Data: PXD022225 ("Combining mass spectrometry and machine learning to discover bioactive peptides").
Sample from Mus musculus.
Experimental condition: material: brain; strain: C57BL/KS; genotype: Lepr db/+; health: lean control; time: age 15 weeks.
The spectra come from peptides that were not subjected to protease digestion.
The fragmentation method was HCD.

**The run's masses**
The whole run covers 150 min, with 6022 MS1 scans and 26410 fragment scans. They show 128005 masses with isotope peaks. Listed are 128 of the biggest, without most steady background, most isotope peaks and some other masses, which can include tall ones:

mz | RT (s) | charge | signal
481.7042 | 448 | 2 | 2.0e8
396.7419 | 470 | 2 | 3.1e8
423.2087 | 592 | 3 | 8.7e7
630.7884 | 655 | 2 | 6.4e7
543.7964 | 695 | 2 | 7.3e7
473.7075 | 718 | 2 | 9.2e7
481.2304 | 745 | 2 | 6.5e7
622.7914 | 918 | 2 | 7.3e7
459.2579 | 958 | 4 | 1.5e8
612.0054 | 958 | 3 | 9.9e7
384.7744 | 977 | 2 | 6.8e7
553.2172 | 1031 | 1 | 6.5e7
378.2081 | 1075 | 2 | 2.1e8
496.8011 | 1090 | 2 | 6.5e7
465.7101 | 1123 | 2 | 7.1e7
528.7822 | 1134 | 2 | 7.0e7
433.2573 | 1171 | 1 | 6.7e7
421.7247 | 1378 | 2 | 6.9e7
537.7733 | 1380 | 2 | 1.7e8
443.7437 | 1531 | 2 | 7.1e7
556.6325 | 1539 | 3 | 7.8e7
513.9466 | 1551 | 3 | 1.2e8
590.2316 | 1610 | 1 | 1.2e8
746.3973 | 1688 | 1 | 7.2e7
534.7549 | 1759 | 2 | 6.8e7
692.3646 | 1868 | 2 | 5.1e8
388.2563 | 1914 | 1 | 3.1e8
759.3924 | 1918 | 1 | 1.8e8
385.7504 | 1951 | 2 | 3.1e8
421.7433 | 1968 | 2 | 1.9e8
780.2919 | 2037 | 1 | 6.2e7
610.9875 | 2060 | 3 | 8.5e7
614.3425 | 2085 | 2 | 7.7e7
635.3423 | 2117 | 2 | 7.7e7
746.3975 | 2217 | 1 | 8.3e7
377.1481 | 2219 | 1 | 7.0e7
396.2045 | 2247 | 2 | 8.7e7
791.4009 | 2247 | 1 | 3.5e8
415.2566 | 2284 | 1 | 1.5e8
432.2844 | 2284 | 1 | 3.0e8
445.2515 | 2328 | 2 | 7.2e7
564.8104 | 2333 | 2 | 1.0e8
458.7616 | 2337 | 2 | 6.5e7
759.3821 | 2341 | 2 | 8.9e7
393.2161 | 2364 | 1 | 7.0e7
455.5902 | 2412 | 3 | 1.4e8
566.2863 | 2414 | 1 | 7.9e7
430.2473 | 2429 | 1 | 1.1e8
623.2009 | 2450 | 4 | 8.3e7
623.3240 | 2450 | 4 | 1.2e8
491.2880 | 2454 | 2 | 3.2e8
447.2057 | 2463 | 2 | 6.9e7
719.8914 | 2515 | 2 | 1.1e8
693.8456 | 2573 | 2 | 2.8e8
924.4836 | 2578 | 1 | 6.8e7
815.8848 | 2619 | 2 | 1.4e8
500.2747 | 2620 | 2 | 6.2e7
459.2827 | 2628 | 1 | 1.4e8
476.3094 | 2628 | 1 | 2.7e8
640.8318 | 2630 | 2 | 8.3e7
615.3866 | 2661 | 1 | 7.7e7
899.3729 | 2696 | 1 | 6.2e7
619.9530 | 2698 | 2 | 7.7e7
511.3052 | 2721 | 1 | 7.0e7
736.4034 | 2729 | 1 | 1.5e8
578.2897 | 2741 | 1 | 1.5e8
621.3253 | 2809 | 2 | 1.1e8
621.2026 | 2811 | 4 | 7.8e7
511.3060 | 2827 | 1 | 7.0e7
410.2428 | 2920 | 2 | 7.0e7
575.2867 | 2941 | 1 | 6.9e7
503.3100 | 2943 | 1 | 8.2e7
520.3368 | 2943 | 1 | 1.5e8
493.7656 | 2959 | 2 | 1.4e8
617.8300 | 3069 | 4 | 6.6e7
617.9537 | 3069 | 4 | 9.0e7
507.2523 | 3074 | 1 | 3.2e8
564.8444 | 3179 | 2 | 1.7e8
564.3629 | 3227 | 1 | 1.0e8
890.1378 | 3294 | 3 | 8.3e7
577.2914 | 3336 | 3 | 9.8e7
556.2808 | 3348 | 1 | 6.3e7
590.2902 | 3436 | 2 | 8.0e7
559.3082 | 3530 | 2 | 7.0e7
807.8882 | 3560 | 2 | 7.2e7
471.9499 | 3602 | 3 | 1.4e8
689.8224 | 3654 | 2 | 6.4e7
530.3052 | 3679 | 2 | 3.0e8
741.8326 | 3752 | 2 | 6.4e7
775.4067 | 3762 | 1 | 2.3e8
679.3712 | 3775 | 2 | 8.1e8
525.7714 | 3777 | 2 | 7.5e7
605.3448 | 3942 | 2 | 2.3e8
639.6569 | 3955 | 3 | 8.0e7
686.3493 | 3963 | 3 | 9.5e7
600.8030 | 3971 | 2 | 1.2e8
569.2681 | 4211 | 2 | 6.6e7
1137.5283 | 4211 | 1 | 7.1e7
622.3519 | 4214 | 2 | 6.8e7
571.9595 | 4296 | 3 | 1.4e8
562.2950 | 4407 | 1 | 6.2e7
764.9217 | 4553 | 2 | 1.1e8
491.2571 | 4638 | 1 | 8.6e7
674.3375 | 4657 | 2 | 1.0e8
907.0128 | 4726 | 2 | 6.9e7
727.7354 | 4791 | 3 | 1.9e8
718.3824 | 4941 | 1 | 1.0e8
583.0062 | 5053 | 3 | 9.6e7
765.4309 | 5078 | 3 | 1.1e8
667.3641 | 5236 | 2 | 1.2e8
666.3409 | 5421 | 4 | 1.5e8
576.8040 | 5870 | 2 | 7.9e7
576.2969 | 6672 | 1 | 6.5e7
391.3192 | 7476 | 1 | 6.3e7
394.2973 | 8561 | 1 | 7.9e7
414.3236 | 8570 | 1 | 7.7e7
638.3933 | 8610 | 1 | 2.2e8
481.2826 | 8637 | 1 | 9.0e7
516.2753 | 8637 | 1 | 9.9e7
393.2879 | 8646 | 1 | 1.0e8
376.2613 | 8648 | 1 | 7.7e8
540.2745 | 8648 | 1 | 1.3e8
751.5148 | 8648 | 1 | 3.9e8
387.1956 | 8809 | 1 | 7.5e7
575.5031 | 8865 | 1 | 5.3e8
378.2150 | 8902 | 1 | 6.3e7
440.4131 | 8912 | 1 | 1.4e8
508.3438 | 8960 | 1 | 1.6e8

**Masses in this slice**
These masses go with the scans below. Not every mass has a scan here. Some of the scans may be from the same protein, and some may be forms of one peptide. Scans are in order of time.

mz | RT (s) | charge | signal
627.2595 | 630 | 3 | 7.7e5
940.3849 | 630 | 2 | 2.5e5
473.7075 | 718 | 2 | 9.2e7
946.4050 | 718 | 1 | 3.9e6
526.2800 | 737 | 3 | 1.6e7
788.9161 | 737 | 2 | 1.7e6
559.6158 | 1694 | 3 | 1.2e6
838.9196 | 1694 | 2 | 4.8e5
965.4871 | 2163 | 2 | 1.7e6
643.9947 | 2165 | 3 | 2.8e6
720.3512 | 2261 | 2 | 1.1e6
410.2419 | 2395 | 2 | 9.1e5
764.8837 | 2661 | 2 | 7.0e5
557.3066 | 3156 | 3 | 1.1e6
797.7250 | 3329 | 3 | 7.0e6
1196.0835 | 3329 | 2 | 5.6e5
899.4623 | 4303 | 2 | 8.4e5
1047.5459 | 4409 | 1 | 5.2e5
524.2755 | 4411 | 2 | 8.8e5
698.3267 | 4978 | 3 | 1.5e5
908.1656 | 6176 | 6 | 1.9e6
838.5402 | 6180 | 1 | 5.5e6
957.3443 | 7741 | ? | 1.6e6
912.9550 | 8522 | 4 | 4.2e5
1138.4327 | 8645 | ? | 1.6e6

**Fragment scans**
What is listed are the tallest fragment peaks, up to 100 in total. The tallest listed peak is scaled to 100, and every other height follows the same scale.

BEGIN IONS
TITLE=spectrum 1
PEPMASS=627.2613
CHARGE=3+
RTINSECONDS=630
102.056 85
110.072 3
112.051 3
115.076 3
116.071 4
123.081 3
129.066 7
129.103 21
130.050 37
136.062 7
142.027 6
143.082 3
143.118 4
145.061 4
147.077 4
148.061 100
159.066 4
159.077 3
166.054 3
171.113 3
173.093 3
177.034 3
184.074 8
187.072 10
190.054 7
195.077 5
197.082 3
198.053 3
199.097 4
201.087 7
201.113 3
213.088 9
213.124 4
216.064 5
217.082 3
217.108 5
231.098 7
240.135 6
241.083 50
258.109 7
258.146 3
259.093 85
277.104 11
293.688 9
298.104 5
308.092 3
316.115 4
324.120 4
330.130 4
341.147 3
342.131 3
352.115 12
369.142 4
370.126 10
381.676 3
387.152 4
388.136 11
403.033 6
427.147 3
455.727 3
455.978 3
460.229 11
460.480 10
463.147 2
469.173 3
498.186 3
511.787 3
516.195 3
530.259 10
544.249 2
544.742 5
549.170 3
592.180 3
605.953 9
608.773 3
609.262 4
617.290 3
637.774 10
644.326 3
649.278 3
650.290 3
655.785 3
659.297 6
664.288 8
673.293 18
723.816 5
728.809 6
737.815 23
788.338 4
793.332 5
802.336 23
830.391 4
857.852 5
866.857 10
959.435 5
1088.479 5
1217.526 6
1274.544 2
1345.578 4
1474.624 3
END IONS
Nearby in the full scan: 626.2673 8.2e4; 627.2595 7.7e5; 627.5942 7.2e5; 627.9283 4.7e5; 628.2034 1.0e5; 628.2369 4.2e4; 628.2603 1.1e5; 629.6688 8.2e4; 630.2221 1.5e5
Proposed sequence: KEKEEGEEEEGAEEEE
Probability: 99%
Protein: Neurofilament light polypeptide (Nefl, P08551)
Fragment matches:
102.056 immonium E
129.066 internal GA
130.050 y1-H2O
148.061 y1
159.077 internal EG-CO
173.093 internal AE-CO
187.072 internal EG
201.087 internal AE
240.135 b2-H2O
258.109 internal EGA
258.146 b2
259.093 y2-H2O
277.104 y2
298.104 internal EEG-H2O
316.115 internal EEG
330.130 internal AEE
387.152 internal EEGA
388.136 y3-H2O
544.742 b9^2
609.262 b10^2
637.774 b11^2
644.326 b5
664.288 b12-H2O^2
673.293 b12^2
728.809 b13-H2O^2
737.815 b13^2
793.332 b14-H2O^2
802.336 b14^2
830.391 b7
857.852 b15-H2O^2
866.857 b15^2
959.435 b8
1088.479 b9
1217.526 b10
1274.544 b11
1345.578 b12
1474.624 b13

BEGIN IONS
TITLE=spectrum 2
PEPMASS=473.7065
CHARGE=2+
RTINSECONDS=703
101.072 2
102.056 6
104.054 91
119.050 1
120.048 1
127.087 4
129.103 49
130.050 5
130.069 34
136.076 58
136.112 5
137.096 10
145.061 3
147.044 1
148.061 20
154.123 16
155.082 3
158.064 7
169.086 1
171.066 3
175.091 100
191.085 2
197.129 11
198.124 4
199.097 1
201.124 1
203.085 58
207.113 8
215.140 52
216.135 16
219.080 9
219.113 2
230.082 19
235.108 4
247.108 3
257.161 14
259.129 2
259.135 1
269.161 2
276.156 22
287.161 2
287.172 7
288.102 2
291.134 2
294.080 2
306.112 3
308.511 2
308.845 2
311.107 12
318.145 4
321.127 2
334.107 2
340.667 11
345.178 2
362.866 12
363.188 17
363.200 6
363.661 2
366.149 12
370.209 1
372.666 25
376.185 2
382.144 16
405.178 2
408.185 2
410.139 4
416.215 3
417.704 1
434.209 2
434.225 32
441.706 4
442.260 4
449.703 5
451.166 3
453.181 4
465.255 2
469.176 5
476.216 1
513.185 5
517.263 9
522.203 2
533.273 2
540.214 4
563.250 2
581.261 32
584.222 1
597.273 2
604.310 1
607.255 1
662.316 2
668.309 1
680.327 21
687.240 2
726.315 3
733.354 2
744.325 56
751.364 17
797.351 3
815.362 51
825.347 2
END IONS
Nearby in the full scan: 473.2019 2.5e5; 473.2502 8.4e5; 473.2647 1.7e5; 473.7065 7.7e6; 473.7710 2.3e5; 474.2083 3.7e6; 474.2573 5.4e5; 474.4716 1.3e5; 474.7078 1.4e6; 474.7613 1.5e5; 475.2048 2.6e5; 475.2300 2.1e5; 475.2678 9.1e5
Proposed sequence: MAYM[+15.9949]ASKE
Probability: 99%
Protein: Glyceraldehyde-3-phosphate dehydrogenase (Gapdh, P16858)
Fragment matches:
102.056 immonium E
104.054 immonium M
130.050 y1-H2O
136.076 immonium Y
148.061 y1
175.091 a2
191.085 internal M[+15.9949]A-CO
198.124 internal SK-H2O
203.085 b2
207.113 internal AY-CO
216.135 internal SK
219.080 internal M[+15.9949]A
235.108 internal AY
259.129 y2-NH3
259.135 y5-CH4SO^2
269.161 internal ASK-H2O
276.156 y2
287.172 internal ASK
288.102 internal M[+15.9949]AS-H2O
291.134 y5^2
306.112 internal M[+15.9949]AS
311.107 internal YM[+15.9949]
340.667 y6-CH4SO^2
345.178 y3-H2O
363.188 y3
363.661 y6-H2O^2
366.149 b3
372.666 y6^2
376.185 y7-CH4SO^2
382.144 internal AYM[+15.9949]
408.185 y7^2
416.215 y4-H2O
434.209 internal M[+15.9949]ASK
434.225 y4
441.706 precursor-CH4SO^2
453.181 internal AYM[+15.9949]A
469.176 internal YM[+15.9949]AS
513.185 b4
517.263 y5-CH4SO
563.250 y5-H2O
581.261 y5
584.222 b5
607.255 b6-CH4SO
680.327 y6-CH4SO
726.315 y6-H2O
744.325 y6
751.364 y7-CH4SO
797.351 y7-H2O
815.362 y7

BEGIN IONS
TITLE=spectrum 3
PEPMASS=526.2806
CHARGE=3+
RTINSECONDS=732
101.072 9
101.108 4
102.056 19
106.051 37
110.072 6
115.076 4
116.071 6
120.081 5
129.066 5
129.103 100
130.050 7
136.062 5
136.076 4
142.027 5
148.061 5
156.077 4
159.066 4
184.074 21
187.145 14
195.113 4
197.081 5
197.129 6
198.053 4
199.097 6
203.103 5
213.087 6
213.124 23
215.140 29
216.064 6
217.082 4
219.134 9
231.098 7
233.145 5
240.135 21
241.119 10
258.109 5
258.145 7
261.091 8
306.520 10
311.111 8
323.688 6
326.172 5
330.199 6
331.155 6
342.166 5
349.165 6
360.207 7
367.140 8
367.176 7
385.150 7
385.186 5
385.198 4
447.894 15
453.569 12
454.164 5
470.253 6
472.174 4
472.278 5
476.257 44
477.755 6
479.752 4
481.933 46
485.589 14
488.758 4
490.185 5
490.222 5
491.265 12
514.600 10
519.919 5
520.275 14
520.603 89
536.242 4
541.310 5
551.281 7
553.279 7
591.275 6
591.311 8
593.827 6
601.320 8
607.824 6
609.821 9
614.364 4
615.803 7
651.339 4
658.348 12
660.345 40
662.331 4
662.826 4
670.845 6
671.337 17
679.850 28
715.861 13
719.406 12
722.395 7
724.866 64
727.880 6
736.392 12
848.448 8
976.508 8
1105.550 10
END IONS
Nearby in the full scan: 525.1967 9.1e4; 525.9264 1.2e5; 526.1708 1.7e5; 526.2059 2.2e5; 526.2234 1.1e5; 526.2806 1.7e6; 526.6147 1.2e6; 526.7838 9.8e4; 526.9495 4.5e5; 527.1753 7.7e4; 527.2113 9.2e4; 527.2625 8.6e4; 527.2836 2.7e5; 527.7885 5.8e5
Proposed sequence: KETIEQEKRSEIS
Probability: 99%
Protein: Thymosin beta-10 (Tmsb10, Q6ZWY8)
Fragment matches:
101.072 immonium Q
101.108 a1
102.056 immonium E
106.051 y1
187.145 internal TI-CO
197.129 internal TI-H2O
203.103 internal ET-CO
213.087 internal ET-H2O
215.140 internal TI
217.082 internal SE
219.134 y2
231.098 internal ET
240.135 b2-H2O
241.119 b2-NH3
258.109 internal EQ
258.145 b2
342.166 b3-NH3
360.207 y6^2
472.278 b4
479.752 y8-H2O^2
488.758 y8^2
520.275 precursor-H2O^3
520.603 precursor-NH3^3
553.279 y9^2
591.311 y5
601.320 b5
609.821 y10^2
651.339 y11-H2O^2
660.345 y11^2
670.845 b11-H2O^2
671.337 b11-NH3^2
679.850 b11^2
715.861 y12-H2O^2
719.406 y6
724.866 y12^2
727.880 b12-NH3^2
736.392 b12^2
848.448 y7
976.508 y8
1105.550 y9

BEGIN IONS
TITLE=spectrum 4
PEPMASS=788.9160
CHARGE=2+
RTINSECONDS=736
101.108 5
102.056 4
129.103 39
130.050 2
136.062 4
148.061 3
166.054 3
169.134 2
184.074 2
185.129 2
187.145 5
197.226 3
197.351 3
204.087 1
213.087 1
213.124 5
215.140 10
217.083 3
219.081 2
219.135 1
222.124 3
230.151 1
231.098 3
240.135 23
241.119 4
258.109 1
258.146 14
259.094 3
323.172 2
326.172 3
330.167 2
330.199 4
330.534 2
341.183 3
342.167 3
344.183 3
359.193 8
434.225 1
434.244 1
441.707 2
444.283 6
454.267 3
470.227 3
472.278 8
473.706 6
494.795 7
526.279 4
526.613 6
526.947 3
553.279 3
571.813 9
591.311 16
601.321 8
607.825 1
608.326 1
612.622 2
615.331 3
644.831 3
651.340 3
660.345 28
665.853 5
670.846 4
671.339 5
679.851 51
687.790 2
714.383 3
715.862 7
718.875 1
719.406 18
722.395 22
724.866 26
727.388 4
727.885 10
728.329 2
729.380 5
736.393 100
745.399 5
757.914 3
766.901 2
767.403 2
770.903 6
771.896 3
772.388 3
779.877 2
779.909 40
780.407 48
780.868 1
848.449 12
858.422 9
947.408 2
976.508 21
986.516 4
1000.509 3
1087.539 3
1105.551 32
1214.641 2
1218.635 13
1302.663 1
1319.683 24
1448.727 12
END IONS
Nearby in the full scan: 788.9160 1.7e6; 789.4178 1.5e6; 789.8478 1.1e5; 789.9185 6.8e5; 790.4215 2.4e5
Same neutral mass as scan 3, at another charge and at about the same time. Shared peaks include scan 3's y5, y6, y7, y8, y9, y9^2, y11^2 and y12^2.
Proposed sequence: KETIEQEKRSEIS
Probability: 99%
Protein: Thymosin beta-10 (Tmsb10, Q6ZWY8)
Fragment matches:
101.108 a1
102.056 immonium E
187.145 internal TI-CO
213.087 internal ET-H2O
215.140 internal TI
217.083 internal SE
219.135 y2
230.151 a2
231.098 internal ET
240.135 b2-H2O
241.119 b2-NH3
258.109 internal EQ
258.146 b2
326.172 internal ETI-H2O
330.167 y3-H2O
341.183 b3-H2O
342.167 b3-NH3
344.183 internal ETI
359.193 b3
444.283 a4
454.267 b4-H2O
472.278 b4
553.279 y9^2
571.813 b9^2
591.311 y5
601.321 b5
615.331 b10^2
651.340 y11-H2O^2
660.345 y11^2
670.846 b11-H2O^2
671.339 b11-NH3^2
679.851 b11^2
715.862 y12-H2O^2
719.406 y6
724.866 y12^2
727.388 b12-H2O^2
727.885 b12-NH3^2
729.380 b6
736.393 b12^2
779.909 precursor-H2O^2
780.407 precursor-NH3^2
848.449 y7
858.422 b7
976.508 y8
986.516 b8
1087.539 y9-H2O
1105.551 y9
1218.635 y10
1302.663 y11-NH3
1319.683 y11
1448.727 y12

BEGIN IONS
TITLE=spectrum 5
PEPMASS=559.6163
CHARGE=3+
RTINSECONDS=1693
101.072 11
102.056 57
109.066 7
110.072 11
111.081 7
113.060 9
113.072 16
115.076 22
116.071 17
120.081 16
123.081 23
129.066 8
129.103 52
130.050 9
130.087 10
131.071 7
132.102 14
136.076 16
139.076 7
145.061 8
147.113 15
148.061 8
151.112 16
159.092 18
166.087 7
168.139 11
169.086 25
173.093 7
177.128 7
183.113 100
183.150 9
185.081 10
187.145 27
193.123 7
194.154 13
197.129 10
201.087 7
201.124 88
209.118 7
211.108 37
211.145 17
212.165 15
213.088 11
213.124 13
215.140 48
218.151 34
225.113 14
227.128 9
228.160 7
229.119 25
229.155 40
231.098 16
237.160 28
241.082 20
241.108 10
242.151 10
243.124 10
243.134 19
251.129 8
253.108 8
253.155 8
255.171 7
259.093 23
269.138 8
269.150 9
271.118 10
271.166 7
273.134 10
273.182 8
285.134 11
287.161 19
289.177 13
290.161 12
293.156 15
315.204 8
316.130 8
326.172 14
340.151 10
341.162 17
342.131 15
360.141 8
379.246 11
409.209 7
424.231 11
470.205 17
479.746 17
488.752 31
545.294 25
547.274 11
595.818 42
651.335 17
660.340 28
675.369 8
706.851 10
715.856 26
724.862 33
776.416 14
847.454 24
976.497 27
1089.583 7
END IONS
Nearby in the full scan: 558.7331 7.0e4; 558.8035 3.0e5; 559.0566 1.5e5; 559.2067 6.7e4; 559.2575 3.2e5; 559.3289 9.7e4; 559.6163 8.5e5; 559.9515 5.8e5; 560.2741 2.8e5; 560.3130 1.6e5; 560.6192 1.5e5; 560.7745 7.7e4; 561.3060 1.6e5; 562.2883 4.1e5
Proposed sequence: EVEETIEATKAEEAK
Probability: 99%
Protein: Neurofilament light polypeptide (Nefl, P08551)
Fragment matches:
102.056 a1
129.103 y1-H2O
130.087 y1-NH3
147.113 y1
201.124 a2
211.108 b2-H2O
218.151 y2
229.119 b2
340.151 b3-H2O
342.131 internal EET-H2O
360.141 internal EET
424.231 y8^2
479.746 y9-H2O^2
488.752 y9^2
545.294 y10^2
547.274 y5
595.818 y11^2
651.335 y12-H2O^2
660.340 y12^2
675.369 y6
715.856 y13-H2O^2
724.862 y13^2
776.416 y7
847.454 y8
976.497 y9
1089.583 y10

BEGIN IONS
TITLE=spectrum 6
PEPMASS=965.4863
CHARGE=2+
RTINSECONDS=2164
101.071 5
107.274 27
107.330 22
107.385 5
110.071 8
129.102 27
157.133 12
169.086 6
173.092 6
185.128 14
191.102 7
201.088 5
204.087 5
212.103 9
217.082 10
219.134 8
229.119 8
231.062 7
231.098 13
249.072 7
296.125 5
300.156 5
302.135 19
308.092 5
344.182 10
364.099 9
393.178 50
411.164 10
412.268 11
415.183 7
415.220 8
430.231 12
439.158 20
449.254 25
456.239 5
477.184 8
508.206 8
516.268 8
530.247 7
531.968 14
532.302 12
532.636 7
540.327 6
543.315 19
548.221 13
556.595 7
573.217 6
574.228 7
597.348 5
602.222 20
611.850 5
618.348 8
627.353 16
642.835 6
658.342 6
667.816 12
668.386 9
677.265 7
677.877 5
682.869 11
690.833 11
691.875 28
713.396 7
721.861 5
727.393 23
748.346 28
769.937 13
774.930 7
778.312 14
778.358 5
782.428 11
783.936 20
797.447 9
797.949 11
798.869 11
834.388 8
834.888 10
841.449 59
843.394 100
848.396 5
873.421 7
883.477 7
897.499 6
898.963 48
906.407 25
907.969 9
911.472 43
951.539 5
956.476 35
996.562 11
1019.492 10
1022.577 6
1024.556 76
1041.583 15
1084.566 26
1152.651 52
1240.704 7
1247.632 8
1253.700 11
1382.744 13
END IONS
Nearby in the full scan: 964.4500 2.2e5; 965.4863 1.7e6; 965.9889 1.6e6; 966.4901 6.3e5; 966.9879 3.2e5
Proposed sequence: ALARQGANEIKTEALDDD
Probability: 99%
Protein: Homeobox-containing protein 1 (Hmbox1, Q8BJA3)
Fragment matches:
101.071 immonium Q
157.133 a2
173.092 internal EA-CO
185.128 b2
201.088 internal EA
229.119 internal LD
231.062 y2-H2O
231.098 internal TE
249.072 y2
300.156 internal ALD
302.135 internal TEA
364.099 y3
412.268 b4
415.183 internal ALDD
415.220 internal TEAL
430.231 internal KTEA
456.239 b9^2
477.184 y4
540.327 b5
548.221 y5
597.348 b6
618.348 b12-H2O^2
627.353 b12^2
668.386 b7
677.265 y6
682.869 b13-H2O^2
691.875 b13^2
727.393 b14^2
774.930 b15-H2O^2
778.312 y7
782.428 b8
783.936 b15^2
841.449 b16^2
873.421 y16^2
883.477 a9
898.963 b17^2
906.407 y8
911.472 b9
956.476 precursor-H2O^2
996.562 a10
1019.492 y9
1024.556 b10
1152.651 b11
1253.700 b12
1382.744 b13

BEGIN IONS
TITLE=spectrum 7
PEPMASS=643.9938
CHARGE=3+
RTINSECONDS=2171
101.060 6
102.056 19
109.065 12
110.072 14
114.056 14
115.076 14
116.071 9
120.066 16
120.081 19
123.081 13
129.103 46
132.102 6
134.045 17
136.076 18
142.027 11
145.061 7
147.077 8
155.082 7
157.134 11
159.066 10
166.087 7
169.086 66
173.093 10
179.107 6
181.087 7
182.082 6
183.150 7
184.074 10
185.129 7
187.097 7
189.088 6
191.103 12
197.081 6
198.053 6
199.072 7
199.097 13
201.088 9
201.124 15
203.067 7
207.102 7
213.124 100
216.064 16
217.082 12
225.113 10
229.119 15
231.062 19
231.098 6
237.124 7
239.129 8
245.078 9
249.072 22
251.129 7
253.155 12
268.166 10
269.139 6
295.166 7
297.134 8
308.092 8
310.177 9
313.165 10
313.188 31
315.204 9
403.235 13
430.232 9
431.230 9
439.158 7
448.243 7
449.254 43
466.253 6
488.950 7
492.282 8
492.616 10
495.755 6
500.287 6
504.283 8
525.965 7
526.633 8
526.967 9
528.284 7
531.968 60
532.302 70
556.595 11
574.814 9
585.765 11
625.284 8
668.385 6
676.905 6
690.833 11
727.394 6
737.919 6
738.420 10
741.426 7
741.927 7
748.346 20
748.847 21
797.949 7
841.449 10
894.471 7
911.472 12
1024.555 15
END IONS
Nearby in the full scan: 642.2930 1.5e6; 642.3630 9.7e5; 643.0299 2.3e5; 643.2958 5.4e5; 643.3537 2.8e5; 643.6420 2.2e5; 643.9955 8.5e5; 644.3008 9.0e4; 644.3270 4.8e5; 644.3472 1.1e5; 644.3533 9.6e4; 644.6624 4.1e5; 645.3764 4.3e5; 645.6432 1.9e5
Same neutral mass as scan 6, at another charge and at about the same time. Recurring here: scan 6's b2, b7, b9, b10, b14^2, b16^2 and y2.
Proposed sequence: ALARQGANEIKTEALDDD
Probability: 90%
Protein: Homeobox-containing protein 1 (Hmbox1, Q8BJA3)
Fragment matches:
102.056 immonium E
134.045 y1
157.134 a2
185.129 b2
231.062 y2-H2O
249.072 y2
668.385 b7
727.394 b14^2
841.449 b16^2
911.472 b9
1024.555 b10

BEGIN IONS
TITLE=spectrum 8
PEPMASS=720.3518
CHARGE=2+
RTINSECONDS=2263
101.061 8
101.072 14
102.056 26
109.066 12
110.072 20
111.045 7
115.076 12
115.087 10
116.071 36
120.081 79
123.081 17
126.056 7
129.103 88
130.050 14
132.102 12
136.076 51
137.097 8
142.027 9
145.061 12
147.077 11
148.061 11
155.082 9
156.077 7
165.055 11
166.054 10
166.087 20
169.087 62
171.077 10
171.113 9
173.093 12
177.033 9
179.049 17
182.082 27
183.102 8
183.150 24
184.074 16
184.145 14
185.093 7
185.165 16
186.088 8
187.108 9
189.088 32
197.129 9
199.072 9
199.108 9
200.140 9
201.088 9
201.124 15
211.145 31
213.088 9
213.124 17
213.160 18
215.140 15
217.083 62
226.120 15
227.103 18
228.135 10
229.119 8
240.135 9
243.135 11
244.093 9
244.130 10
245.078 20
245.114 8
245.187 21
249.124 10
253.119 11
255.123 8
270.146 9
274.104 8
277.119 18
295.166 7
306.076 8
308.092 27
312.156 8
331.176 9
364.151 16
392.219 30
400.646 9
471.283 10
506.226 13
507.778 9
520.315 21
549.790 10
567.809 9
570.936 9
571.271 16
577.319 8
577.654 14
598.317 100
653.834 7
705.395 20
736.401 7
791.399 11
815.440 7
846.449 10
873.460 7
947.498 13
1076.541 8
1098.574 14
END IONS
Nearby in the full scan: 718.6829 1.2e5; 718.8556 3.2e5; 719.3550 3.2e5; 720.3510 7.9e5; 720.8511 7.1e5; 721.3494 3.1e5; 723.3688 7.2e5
Proposed sequence: SEFENQGQKPLY
Probability: 99%
Protein: Auxilin (Dnajc6, Q80TZ3)
Fragment matches:
101.072 immonium Q
102.056 immonium E
120.081 immonium F
136.076 immonium Y
182.082 y1
189.088 a2
199.072 b2-H2O
217.083 b2
295.166 y2
364.151 b3
392.219 y3
520.315 y4
705.395 y6
947.498 y8
1076.541 y9

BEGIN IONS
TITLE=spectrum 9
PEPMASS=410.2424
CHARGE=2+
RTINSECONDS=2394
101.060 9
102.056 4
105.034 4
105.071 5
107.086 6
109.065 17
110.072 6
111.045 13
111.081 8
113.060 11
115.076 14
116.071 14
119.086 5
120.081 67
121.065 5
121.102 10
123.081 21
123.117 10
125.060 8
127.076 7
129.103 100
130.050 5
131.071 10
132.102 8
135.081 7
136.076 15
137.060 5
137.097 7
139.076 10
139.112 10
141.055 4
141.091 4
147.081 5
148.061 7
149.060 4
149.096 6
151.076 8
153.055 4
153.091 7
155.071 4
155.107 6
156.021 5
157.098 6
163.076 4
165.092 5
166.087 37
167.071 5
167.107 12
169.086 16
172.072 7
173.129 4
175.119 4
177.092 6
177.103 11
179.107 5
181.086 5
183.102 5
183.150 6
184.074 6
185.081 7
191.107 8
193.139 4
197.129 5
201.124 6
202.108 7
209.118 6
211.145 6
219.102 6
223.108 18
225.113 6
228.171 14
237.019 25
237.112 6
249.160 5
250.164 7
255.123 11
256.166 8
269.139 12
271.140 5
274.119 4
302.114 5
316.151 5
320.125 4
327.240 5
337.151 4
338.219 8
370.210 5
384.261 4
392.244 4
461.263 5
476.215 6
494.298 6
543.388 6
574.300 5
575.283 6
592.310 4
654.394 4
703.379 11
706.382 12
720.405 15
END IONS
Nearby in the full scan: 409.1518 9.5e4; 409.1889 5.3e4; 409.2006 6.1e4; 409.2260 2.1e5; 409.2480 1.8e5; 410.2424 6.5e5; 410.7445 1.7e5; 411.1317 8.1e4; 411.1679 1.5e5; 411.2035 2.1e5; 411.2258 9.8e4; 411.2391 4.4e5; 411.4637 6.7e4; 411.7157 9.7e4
Proposed sequence: VKVGVNGF
Probability: 99%
Protein: Glyceraldehyde-3-phosphate dehydrogenase (Gapdh, P16858)
Fragment matches:
120.081 immonium F
166.087 y1
211.145 b2-NH3
223.108 y2
228.171 b2
256.166 internal VGV
271.140 internal GVN
320.125 y3-NH3
327.240 b3
337.151 y3
370.210 internal VGVN
384.261 b4
476.215 y5-NH3
575.283 y6-NH3
592.310 y6
654.394 b7
703.379 y7-NH3
720.405 y7

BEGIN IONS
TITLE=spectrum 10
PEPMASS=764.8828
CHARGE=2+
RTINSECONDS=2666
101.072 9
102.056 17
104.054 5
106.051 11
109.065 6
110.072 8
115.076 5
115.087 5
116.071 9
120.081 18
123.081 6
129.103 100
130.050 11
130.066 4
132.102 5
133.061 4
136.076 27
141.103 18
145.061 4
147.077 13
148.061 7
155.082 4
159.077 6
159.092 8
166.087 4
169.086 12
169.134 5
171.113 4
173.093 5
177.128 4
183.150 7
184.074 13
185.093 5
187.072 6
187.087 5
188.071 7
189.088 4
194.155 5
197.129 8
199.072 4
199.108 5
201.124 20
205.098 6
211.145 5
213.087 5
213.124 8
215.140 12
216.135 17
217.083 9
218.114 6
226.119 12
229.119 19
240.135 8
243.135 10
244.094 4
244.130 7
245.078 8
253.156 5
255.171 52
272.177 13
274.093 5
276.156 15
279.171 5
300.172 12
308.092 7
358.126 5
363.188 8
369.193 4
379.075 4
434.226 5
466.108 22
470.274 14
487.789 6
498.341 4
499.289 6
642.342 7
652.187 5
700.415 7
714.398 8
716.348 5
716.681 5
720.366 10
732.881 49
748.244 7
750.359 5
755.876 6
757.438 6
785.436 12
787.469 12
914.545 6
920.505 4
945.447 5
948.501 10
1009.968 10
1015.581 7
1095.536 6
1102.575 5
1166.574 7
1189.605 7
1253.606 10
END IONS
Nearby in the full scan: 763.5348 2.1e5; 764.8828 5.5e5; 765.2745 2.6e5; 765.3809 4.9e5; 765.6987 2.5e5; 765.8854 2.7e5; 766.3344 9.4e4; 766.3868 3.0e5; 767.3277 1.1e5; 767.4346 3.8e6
Against scan 2, this peptide measures about 582.35 Da heavier. Recurring here: scan 2's y1, y2, y3 and y4. Shifted by that mass: scan 2's b2 to 785.436 (b7 here), b3 to 948.501 (b8 here), b4 to 1095.536 (b9 here), b5 to 1166.574 (b10 here).
Proposed sequence: RVVDLMAYM[+15.9949]ASKE
Probability: 99%
Protein: Glyceraldehyde-3-phosphate dehydrogenase (Gapdh, P16858)
Fragment matches:
102.056 immonium E
104.054 immonium M
130.050 y1-H2O
136.076 immonium Y
148.061 y1
276.156 y2
363.188 y3
434.226 y4
470.274 b4
714.398 b6
732.881 precursor-CH4SO^2
755.876 precursor-H2O^2
757.438 a7
785.436 b7
920.505 a8
948.501 b8
1095.536 b9
1102.575 b10-CH4SO
1166.574 b10
1189.605 b11-CH4SO
1253.606 b11

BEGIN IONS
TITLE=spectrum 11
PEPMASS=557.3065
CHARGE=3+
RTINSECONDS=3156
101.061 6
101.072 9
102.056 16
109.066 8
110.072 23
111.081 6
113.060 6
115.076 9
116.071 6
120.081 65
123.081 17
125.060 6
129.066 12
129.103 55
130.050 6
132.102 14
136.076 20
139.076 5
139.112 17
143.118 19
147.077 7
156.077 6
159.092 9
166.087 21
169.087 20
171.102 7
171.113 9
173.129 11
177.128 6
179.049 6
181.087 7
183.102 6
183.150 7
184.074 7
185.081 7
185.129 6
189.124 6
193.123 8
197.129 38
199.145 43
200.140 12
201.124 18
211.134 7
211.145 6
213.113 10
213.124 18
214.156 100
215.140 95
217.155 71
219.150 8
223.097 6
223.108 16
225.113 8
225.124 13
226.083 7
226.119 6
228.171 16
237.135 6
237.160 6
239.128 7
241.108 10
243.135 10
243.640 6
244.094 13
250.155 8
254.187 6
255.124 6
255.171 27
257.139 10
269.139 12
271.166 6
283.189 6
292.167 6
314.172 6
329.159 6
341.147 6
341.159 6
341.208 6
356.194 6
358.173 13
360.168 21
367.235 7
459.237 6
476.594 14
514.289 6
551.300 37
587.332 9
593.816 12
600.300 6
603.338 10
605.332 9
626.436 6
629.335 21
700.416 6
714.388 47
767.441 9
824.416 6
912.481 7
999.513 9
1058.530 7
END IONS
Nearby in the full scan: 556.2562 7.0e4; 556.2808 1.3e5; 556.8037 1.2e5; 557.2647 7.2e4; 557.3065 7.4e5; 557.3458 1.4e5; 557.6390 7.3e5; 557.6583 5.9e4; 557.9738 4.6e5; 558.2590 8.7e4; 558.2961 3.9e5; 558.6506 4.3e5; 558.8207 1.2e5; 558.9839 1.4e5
Proposed sequence: EIGLAKDDQLKVHGF
Probability: 99%
Protein: Eukaryotic translation initiation factor 1 (Eif1, P48024)
Fragment matches:
101.072 immonium Q
102.056 a1
110.072 immonium H
120.081 immonium F
166.087 y1
215.140 a2
223.108 y2
225.124 b2-H2O
243.135 b2
360.168 y3
459.237 y4
476.594 y13^3
514.289 y14^3
551.300 precursor-H2O^3
587.332 y5
593.816 y10^2
629.335 y11^2
700.416 y6
714.388 y13^2
824.416 b8-H2O
1058.530 y9

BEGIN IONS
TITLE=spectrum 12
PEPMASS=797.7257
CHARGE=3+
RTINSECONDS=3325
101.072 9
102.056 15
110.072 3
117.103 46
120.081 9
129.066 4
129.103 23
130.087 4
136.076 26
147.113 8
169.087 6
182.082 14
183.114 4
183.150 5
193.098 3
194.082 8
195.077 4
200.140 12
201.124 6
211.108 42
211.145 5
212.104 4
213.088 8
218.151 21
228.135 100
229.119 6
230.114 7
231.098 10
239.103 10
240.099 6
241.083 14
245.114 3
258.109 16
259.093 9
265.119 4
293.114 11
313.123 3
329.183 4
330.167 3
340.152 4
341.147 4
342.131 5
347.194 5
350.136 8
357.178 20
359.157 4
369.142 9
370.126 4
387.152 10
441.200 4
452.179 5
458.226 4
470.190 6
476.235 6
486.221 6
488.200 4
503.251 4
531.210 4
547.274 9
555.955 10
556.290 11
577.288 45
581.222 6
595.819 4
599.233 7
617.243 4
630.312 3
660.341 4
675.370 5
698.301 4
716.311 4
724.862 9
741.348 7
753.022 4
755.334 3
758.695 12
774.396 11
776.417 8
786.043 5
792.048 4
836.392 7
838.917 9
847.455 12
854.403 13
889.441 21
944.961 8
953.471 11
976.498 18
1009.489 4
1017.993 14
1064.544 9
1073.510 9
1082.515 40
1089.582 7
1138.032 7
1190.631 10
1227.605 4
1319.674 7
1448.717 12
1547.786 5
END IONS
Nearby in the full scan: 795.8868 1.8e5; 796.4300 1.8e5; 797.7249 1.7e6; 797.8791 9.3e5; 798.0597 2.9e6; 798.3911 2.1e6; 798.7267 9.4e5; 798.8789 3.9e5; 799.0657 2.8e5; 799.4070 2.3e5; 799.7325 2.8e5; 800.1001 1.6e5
Against scan 5, this peptide measures about 714.33 Da heavier. The peaks in common include that scan's y6, y7, y8, y9, y10, y11^2, y12^2 and y13^2.
Proposed sequence: VQEEQTEVEETIEATKAEEAK
Probability: 99%
Protein: Neurofilament light polypeptide (Nefl, P08551)
Fragment matches:
101.072 immonium Q
102.056 immonium E
129.103 y1-H2O
130.087 y1-NH3
147.113 y1
200.140 a2
201.124 y2-NH3
211.108 b2-NH3
212.104 internal QT-H2O
213.088 internal TE-H2O
218.151 y2
228.135 b2
229.119 internal EV
230.114 internal QT
231.098 internal TE
240.099 internal QE-H2O
241.083 internal EE-H2O
258.109 internal QE
259.093 internal EE
329.183 a3
330.167 y3-NH3
340.152 b3-NH3
341.147 internal EQT-H2O
347.194 y3
357.178 b3
359.157 internal EQT
369.142 internal QEE-H2O
387.152 internal QEE
458.226 y4-H2O
476.235 y4
486.221 b4
488.200 internal EEQT
547.274 y5
595.819 y11^2
660.341 y12^2
675.370 y6
698.301 b6-NH3
724.862 y13^2
774.396 y14^2
776.417 y7
792.048 precursor-NH3^3
838.917 y15^2
847.455 y8
889.441 y16^2
944.961 y17-NH3^2
953.471 y17^2
976.498 y9
1009.489 y18-NH3^2
1017.993 y18^2
1073.510 y19-H2O^2
1082.515 y19^2
1089.582 y10
1138.032 y20-NH3^2
1190.631 y11
1319.674 y12
1448.717 y13
1547.786 y14
Probable second peptide in the scan: SGDGVTHTVPIYEGY, 2+, precursor 797.88. Ions: y1 182.082, y2 239.103, y4 531.210, y6 741.348, b8 755.334, b9 854.403, b11 1064.544, b12 1227.605

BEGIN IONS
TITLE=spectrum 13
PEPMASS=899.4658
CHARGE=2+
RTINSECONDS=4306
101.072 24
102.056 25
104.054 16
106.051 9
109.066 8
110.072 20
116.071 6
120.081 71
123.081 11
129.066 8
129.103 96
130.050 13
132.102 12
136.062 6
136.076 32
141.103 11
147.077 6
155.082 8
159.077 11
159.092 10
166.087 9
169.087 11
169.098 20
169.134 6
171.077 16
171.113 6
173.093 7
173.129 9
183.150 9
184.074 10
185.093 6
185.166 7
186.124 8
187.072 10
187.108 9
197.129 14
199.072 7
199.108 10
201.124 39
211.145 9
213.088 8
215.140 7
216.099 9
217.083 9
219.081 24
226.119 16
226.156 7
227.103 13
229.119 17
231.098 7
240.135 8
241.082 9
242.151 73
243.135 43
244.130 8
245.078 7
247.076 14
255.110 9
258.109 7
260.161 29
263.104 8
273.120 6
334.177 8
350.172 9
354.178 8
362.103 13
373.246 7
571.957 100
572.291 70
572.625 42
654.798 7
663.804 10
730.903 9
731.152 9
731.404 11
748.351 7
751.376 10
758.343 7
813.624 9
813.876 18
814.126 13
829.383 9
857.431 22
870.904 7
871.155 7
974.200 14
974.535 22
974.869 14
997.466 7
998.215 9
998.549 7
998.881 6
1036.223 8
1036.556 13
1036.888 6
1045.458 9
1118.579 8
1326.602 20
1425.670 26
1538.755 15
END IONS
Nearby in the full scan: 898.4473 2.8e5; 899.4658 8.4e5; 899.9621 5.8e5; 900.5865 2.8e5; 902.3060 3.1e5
Proposed sequence: NGTVIEHPEYGEVIQL
Probability: 85%
Alternative assignments: something unlisted, probability 15%
Protein: Eukaryotic translation initiation factor 1 (Eif1, P48024) (or a close relative)
Fragment matches:
101.072 immonium Q
102.056 immonium E
110.072 immonium H
132.102 y1
136.076 immonium Y
242.151 y2-H2O
243.135 y2-NH3
255.110 b3-H2O
260.161 y2
273.120 b3
354.178 b4-H2O
373.246 y3
654.798 b12-H2O^2
663.804 b12^2
751.376 b7
1326.602 b12
1425.670 b13
1538.755 b14

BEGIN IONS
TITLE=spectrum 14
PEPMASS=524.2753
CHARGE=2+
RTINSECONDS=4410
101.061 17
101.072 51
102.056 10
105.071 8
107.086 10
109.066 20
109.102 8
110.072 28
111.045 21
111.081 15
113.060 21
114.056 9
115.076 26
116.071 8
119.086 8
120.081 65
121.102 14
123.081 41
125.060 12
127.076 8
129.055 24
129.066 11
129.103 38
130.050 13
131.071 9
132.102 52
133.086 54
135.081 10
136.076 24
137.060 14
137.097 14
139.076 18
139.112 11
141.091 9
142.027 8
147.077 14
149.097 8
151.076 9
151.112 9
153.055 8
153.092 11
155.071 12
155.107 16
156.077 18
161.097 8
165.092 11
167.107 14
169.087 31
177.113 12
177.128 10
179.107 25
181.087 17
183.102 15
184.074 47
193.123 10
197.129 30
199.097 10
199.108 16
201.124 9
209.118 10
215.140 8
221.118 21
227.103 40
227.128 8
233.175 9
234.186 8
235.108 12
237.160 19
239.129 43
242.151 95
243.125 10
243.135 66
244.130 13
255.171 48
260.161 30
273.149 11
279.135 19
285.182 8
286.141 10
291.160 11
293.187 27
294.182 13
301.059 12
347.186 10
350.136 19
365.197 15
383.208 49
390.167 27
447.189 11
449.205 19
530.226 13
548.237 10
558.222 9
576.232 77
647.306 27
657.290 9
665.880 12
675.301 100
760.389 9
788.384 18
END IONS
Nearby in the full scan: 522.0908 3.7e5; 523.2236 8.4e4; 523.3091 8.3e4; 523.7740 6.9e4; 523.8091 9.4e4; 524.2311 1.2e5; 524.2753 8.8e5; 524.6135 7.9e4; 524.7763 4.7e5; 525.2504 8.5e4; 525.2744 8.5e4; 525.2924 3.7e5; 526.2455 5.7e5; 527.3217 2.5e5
Compared with scan 13, the neutral mass is about 750.38 Da lighter. The peaks in common include that scan's y1 and y2. Moved by the same mass: scan 13's b12 to 576.232 (b5 here), b13 to 675.301 (b6 here), b14 to 788.384 (b7 here).
Proposed sequence: PEYGEVIQL
Probability: 99%
Protein: Eukaryotic translation initiation factor 1 (Eif1, P48024) (or a close relative)
Fragment matches:
101.072 immonium Q
102.056 immonium E
132.102 y1
136.076 immonium Y
199.108 a2
227.103 b2
242.151 y2-H2O
243.135 y2-NH3
260.161 y2
286.141 internal GEV
350.136 internal EYG
390.167 b3
447.189 b4
449.205 internal YGEV
548.237 a5
558.222 b5-H2O
576.232 b5
647.306 a6
657.290 b6-H2O
675.301 b6
760.389 a7
788.384 b7

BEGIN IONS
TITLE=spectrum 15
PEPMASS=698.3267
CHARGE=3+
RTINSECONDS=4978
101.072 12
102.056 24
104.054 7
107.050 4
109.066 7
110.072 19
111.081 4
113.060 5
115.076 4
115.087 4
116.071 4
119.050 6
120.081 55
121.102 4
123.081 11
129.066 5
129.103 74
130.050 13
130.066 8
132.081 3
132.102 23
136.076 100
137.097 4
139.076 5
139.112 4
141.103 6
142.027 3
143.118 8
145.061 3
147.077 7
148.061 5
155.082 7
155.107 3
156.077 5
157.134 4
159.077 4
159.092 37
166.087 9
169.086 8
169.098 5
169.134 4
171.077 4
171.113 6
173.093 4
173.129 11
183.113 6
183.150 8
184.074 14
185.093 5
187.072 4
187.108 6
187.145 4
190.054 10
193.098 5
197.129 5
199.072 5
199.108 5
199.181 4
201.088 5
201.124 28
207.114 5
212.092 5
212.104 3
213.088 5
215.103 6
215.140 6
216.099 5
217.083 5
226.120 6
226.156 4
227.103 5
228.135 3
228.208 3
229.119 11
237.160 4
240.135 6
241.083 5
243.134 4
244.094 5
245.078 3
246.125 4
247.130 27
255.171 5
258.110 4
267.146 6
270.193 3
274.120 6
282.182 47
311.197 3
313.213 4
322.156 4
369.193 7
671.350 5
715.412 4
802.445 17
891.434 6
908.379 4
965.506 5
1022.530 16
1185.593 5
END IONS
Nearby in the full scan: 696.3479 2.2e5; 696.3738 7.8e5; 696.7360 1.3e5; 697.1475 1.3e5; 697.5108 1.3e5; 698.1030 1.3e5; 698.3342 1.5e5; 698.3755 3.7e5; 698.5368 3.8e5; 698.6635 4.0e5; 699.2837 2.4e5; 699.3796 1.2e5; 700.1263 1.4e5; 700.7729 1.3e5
Proposed sequence: ISWYDNEYGYSNRVVDL
Probability: 99%
Protein: Glyceraldehyde-3-phosphate dehydrogenase (Gapdh, P16858)
Fragment matches:
102.056 immonium E
132.102 y1
136.076 immonium Y
159.092 immonium W
173.129 a2
183.113 b2-H2O
201.124 b2
229.119 y2-H2O
247.130 y2
369.193 b3-H2O
715.412 y6
802.445 y7
908.379 b7
965.506 y8
1022.530 y9
1185.593 y10

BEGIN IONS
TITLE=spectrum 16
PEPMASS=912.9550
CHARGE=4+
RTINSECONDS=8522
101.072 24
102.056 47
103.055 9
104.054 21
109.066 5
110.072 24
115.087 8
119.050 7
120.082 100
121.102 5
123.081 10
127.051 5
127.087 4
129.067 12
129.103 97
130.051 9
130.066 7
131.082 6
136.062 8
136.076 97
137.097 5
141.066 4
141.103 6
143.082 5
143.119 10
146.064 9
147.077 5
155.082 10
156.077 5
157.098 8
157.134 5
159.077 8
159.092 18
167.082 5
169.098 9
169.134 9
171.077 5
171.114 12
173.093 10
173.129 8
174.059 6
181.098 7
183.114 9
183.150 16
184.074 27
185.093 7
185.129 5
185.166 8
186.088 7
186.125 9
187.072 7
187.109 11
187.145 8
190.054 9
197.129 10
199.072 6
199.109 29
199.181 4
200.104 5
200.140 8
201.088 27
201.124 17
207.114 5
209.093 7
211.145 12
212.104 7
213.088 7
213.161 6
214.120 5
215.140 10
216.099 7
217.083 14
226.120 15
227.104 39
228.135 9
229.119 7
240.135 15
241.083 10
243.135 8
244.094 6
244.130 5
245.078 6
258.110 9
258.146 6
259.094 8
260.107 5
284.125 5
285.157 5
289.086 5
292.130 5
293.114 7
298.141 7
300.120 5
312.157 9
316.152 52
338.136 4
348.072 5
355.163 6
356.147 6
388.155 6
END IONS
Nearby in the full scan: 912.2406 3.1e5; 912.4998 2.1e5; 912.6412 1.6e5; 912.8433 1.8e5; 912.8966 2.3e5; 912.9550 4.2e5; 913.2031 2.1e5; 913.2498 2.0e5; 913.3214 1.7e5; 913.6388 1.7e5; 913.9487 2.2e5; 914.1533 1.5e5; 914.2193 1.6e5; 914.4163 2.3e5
Proposed sequence: no peptide assigned

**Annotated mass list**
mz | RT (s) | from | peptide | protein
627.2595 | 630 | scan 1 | KEKEEGEEEEGAEEEE | Nefl
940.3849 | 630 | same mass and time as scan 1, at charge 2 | KEKEEGEEEEGAEEEE | Nefl
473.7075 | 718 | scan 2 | MAYM[+15.9949]ASKE | Gapdh
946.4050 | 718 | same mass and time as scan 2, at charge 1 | MAYM[+15.9949]ASKE | Gapdh
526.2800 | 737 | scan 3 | KETIEQEKRSEIS | Tmsb10
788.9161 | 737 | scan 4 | KETIEQEKRSEIS | Tmsb10
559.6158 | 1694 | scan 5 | EVEETIEATKAEEAK | Nefl
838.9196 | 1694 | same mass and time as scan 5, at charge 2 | EVEETIEATKAEEAK | Nefl
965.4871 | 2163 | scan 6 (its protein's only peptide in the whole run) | ALARQGANEIKTEALDDD | Hmbox1 (rests on one peptide)
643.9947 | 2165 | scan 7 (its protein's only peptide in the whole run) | ALARQGANEIKTEALDDD | Hmbox1 (rests on one peptide)
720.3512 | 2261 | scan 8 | SEFENQGQKPLY | Dnajc6
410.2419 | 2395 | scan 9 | VKVGVNGF | Gapdh
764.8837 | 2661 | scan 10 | RVVDLMAYM[+15.9949]ASKE | Gapdh
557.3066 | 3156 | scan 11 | EIGLAKDDQLKVHGF | Eif1
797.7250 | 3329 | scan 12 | VQEEQTEVEETIEATKAEEAK | Nefl
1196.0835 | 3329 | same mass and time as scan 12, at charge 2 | VQEEQTEVEETIEATKAEEAK | Nefl
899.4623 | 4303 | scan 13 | NGTVIEHPEYGEVIQL | Eif1 (or a close relative)
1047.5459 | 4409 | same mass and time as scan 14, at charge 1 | PEYGEVIQL | Eif1 (or a close relative)
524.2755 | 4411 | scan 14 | PEYGEVIQL | Eif1 (or a close relative)
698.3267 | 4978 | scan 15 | ISWYDNEYGYSNRVVDL | Gapdh
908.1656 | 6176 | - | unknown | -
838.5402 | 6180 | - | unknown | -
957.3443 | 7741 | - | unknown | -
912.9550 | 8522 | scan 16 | unknown | -
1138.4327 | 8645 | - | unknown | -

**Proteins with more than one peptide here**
- Scans 1, 5 and 12: 3 peptides of Neurofilament light polypeptide (Nefl, P08551). These scans cover residues 448-468 and 482-497 of its 543 residues.
- Scans 2, 9, 10 and 15: 4 peptides of Glyceraldehyde-3-phosphate dehydrogenase (Gapdh, P16858). These scans cover residues 2-9 and 309-333 of its 333 residues.
- Scans 11, 13 and 14: 3 peptides of Eukaryotic translation initiation factor 1 (Eif1, P48024). These scans cover residues 70-85 and 99-113 of its 113 residues. 2 of the peptides could also come from a close relative.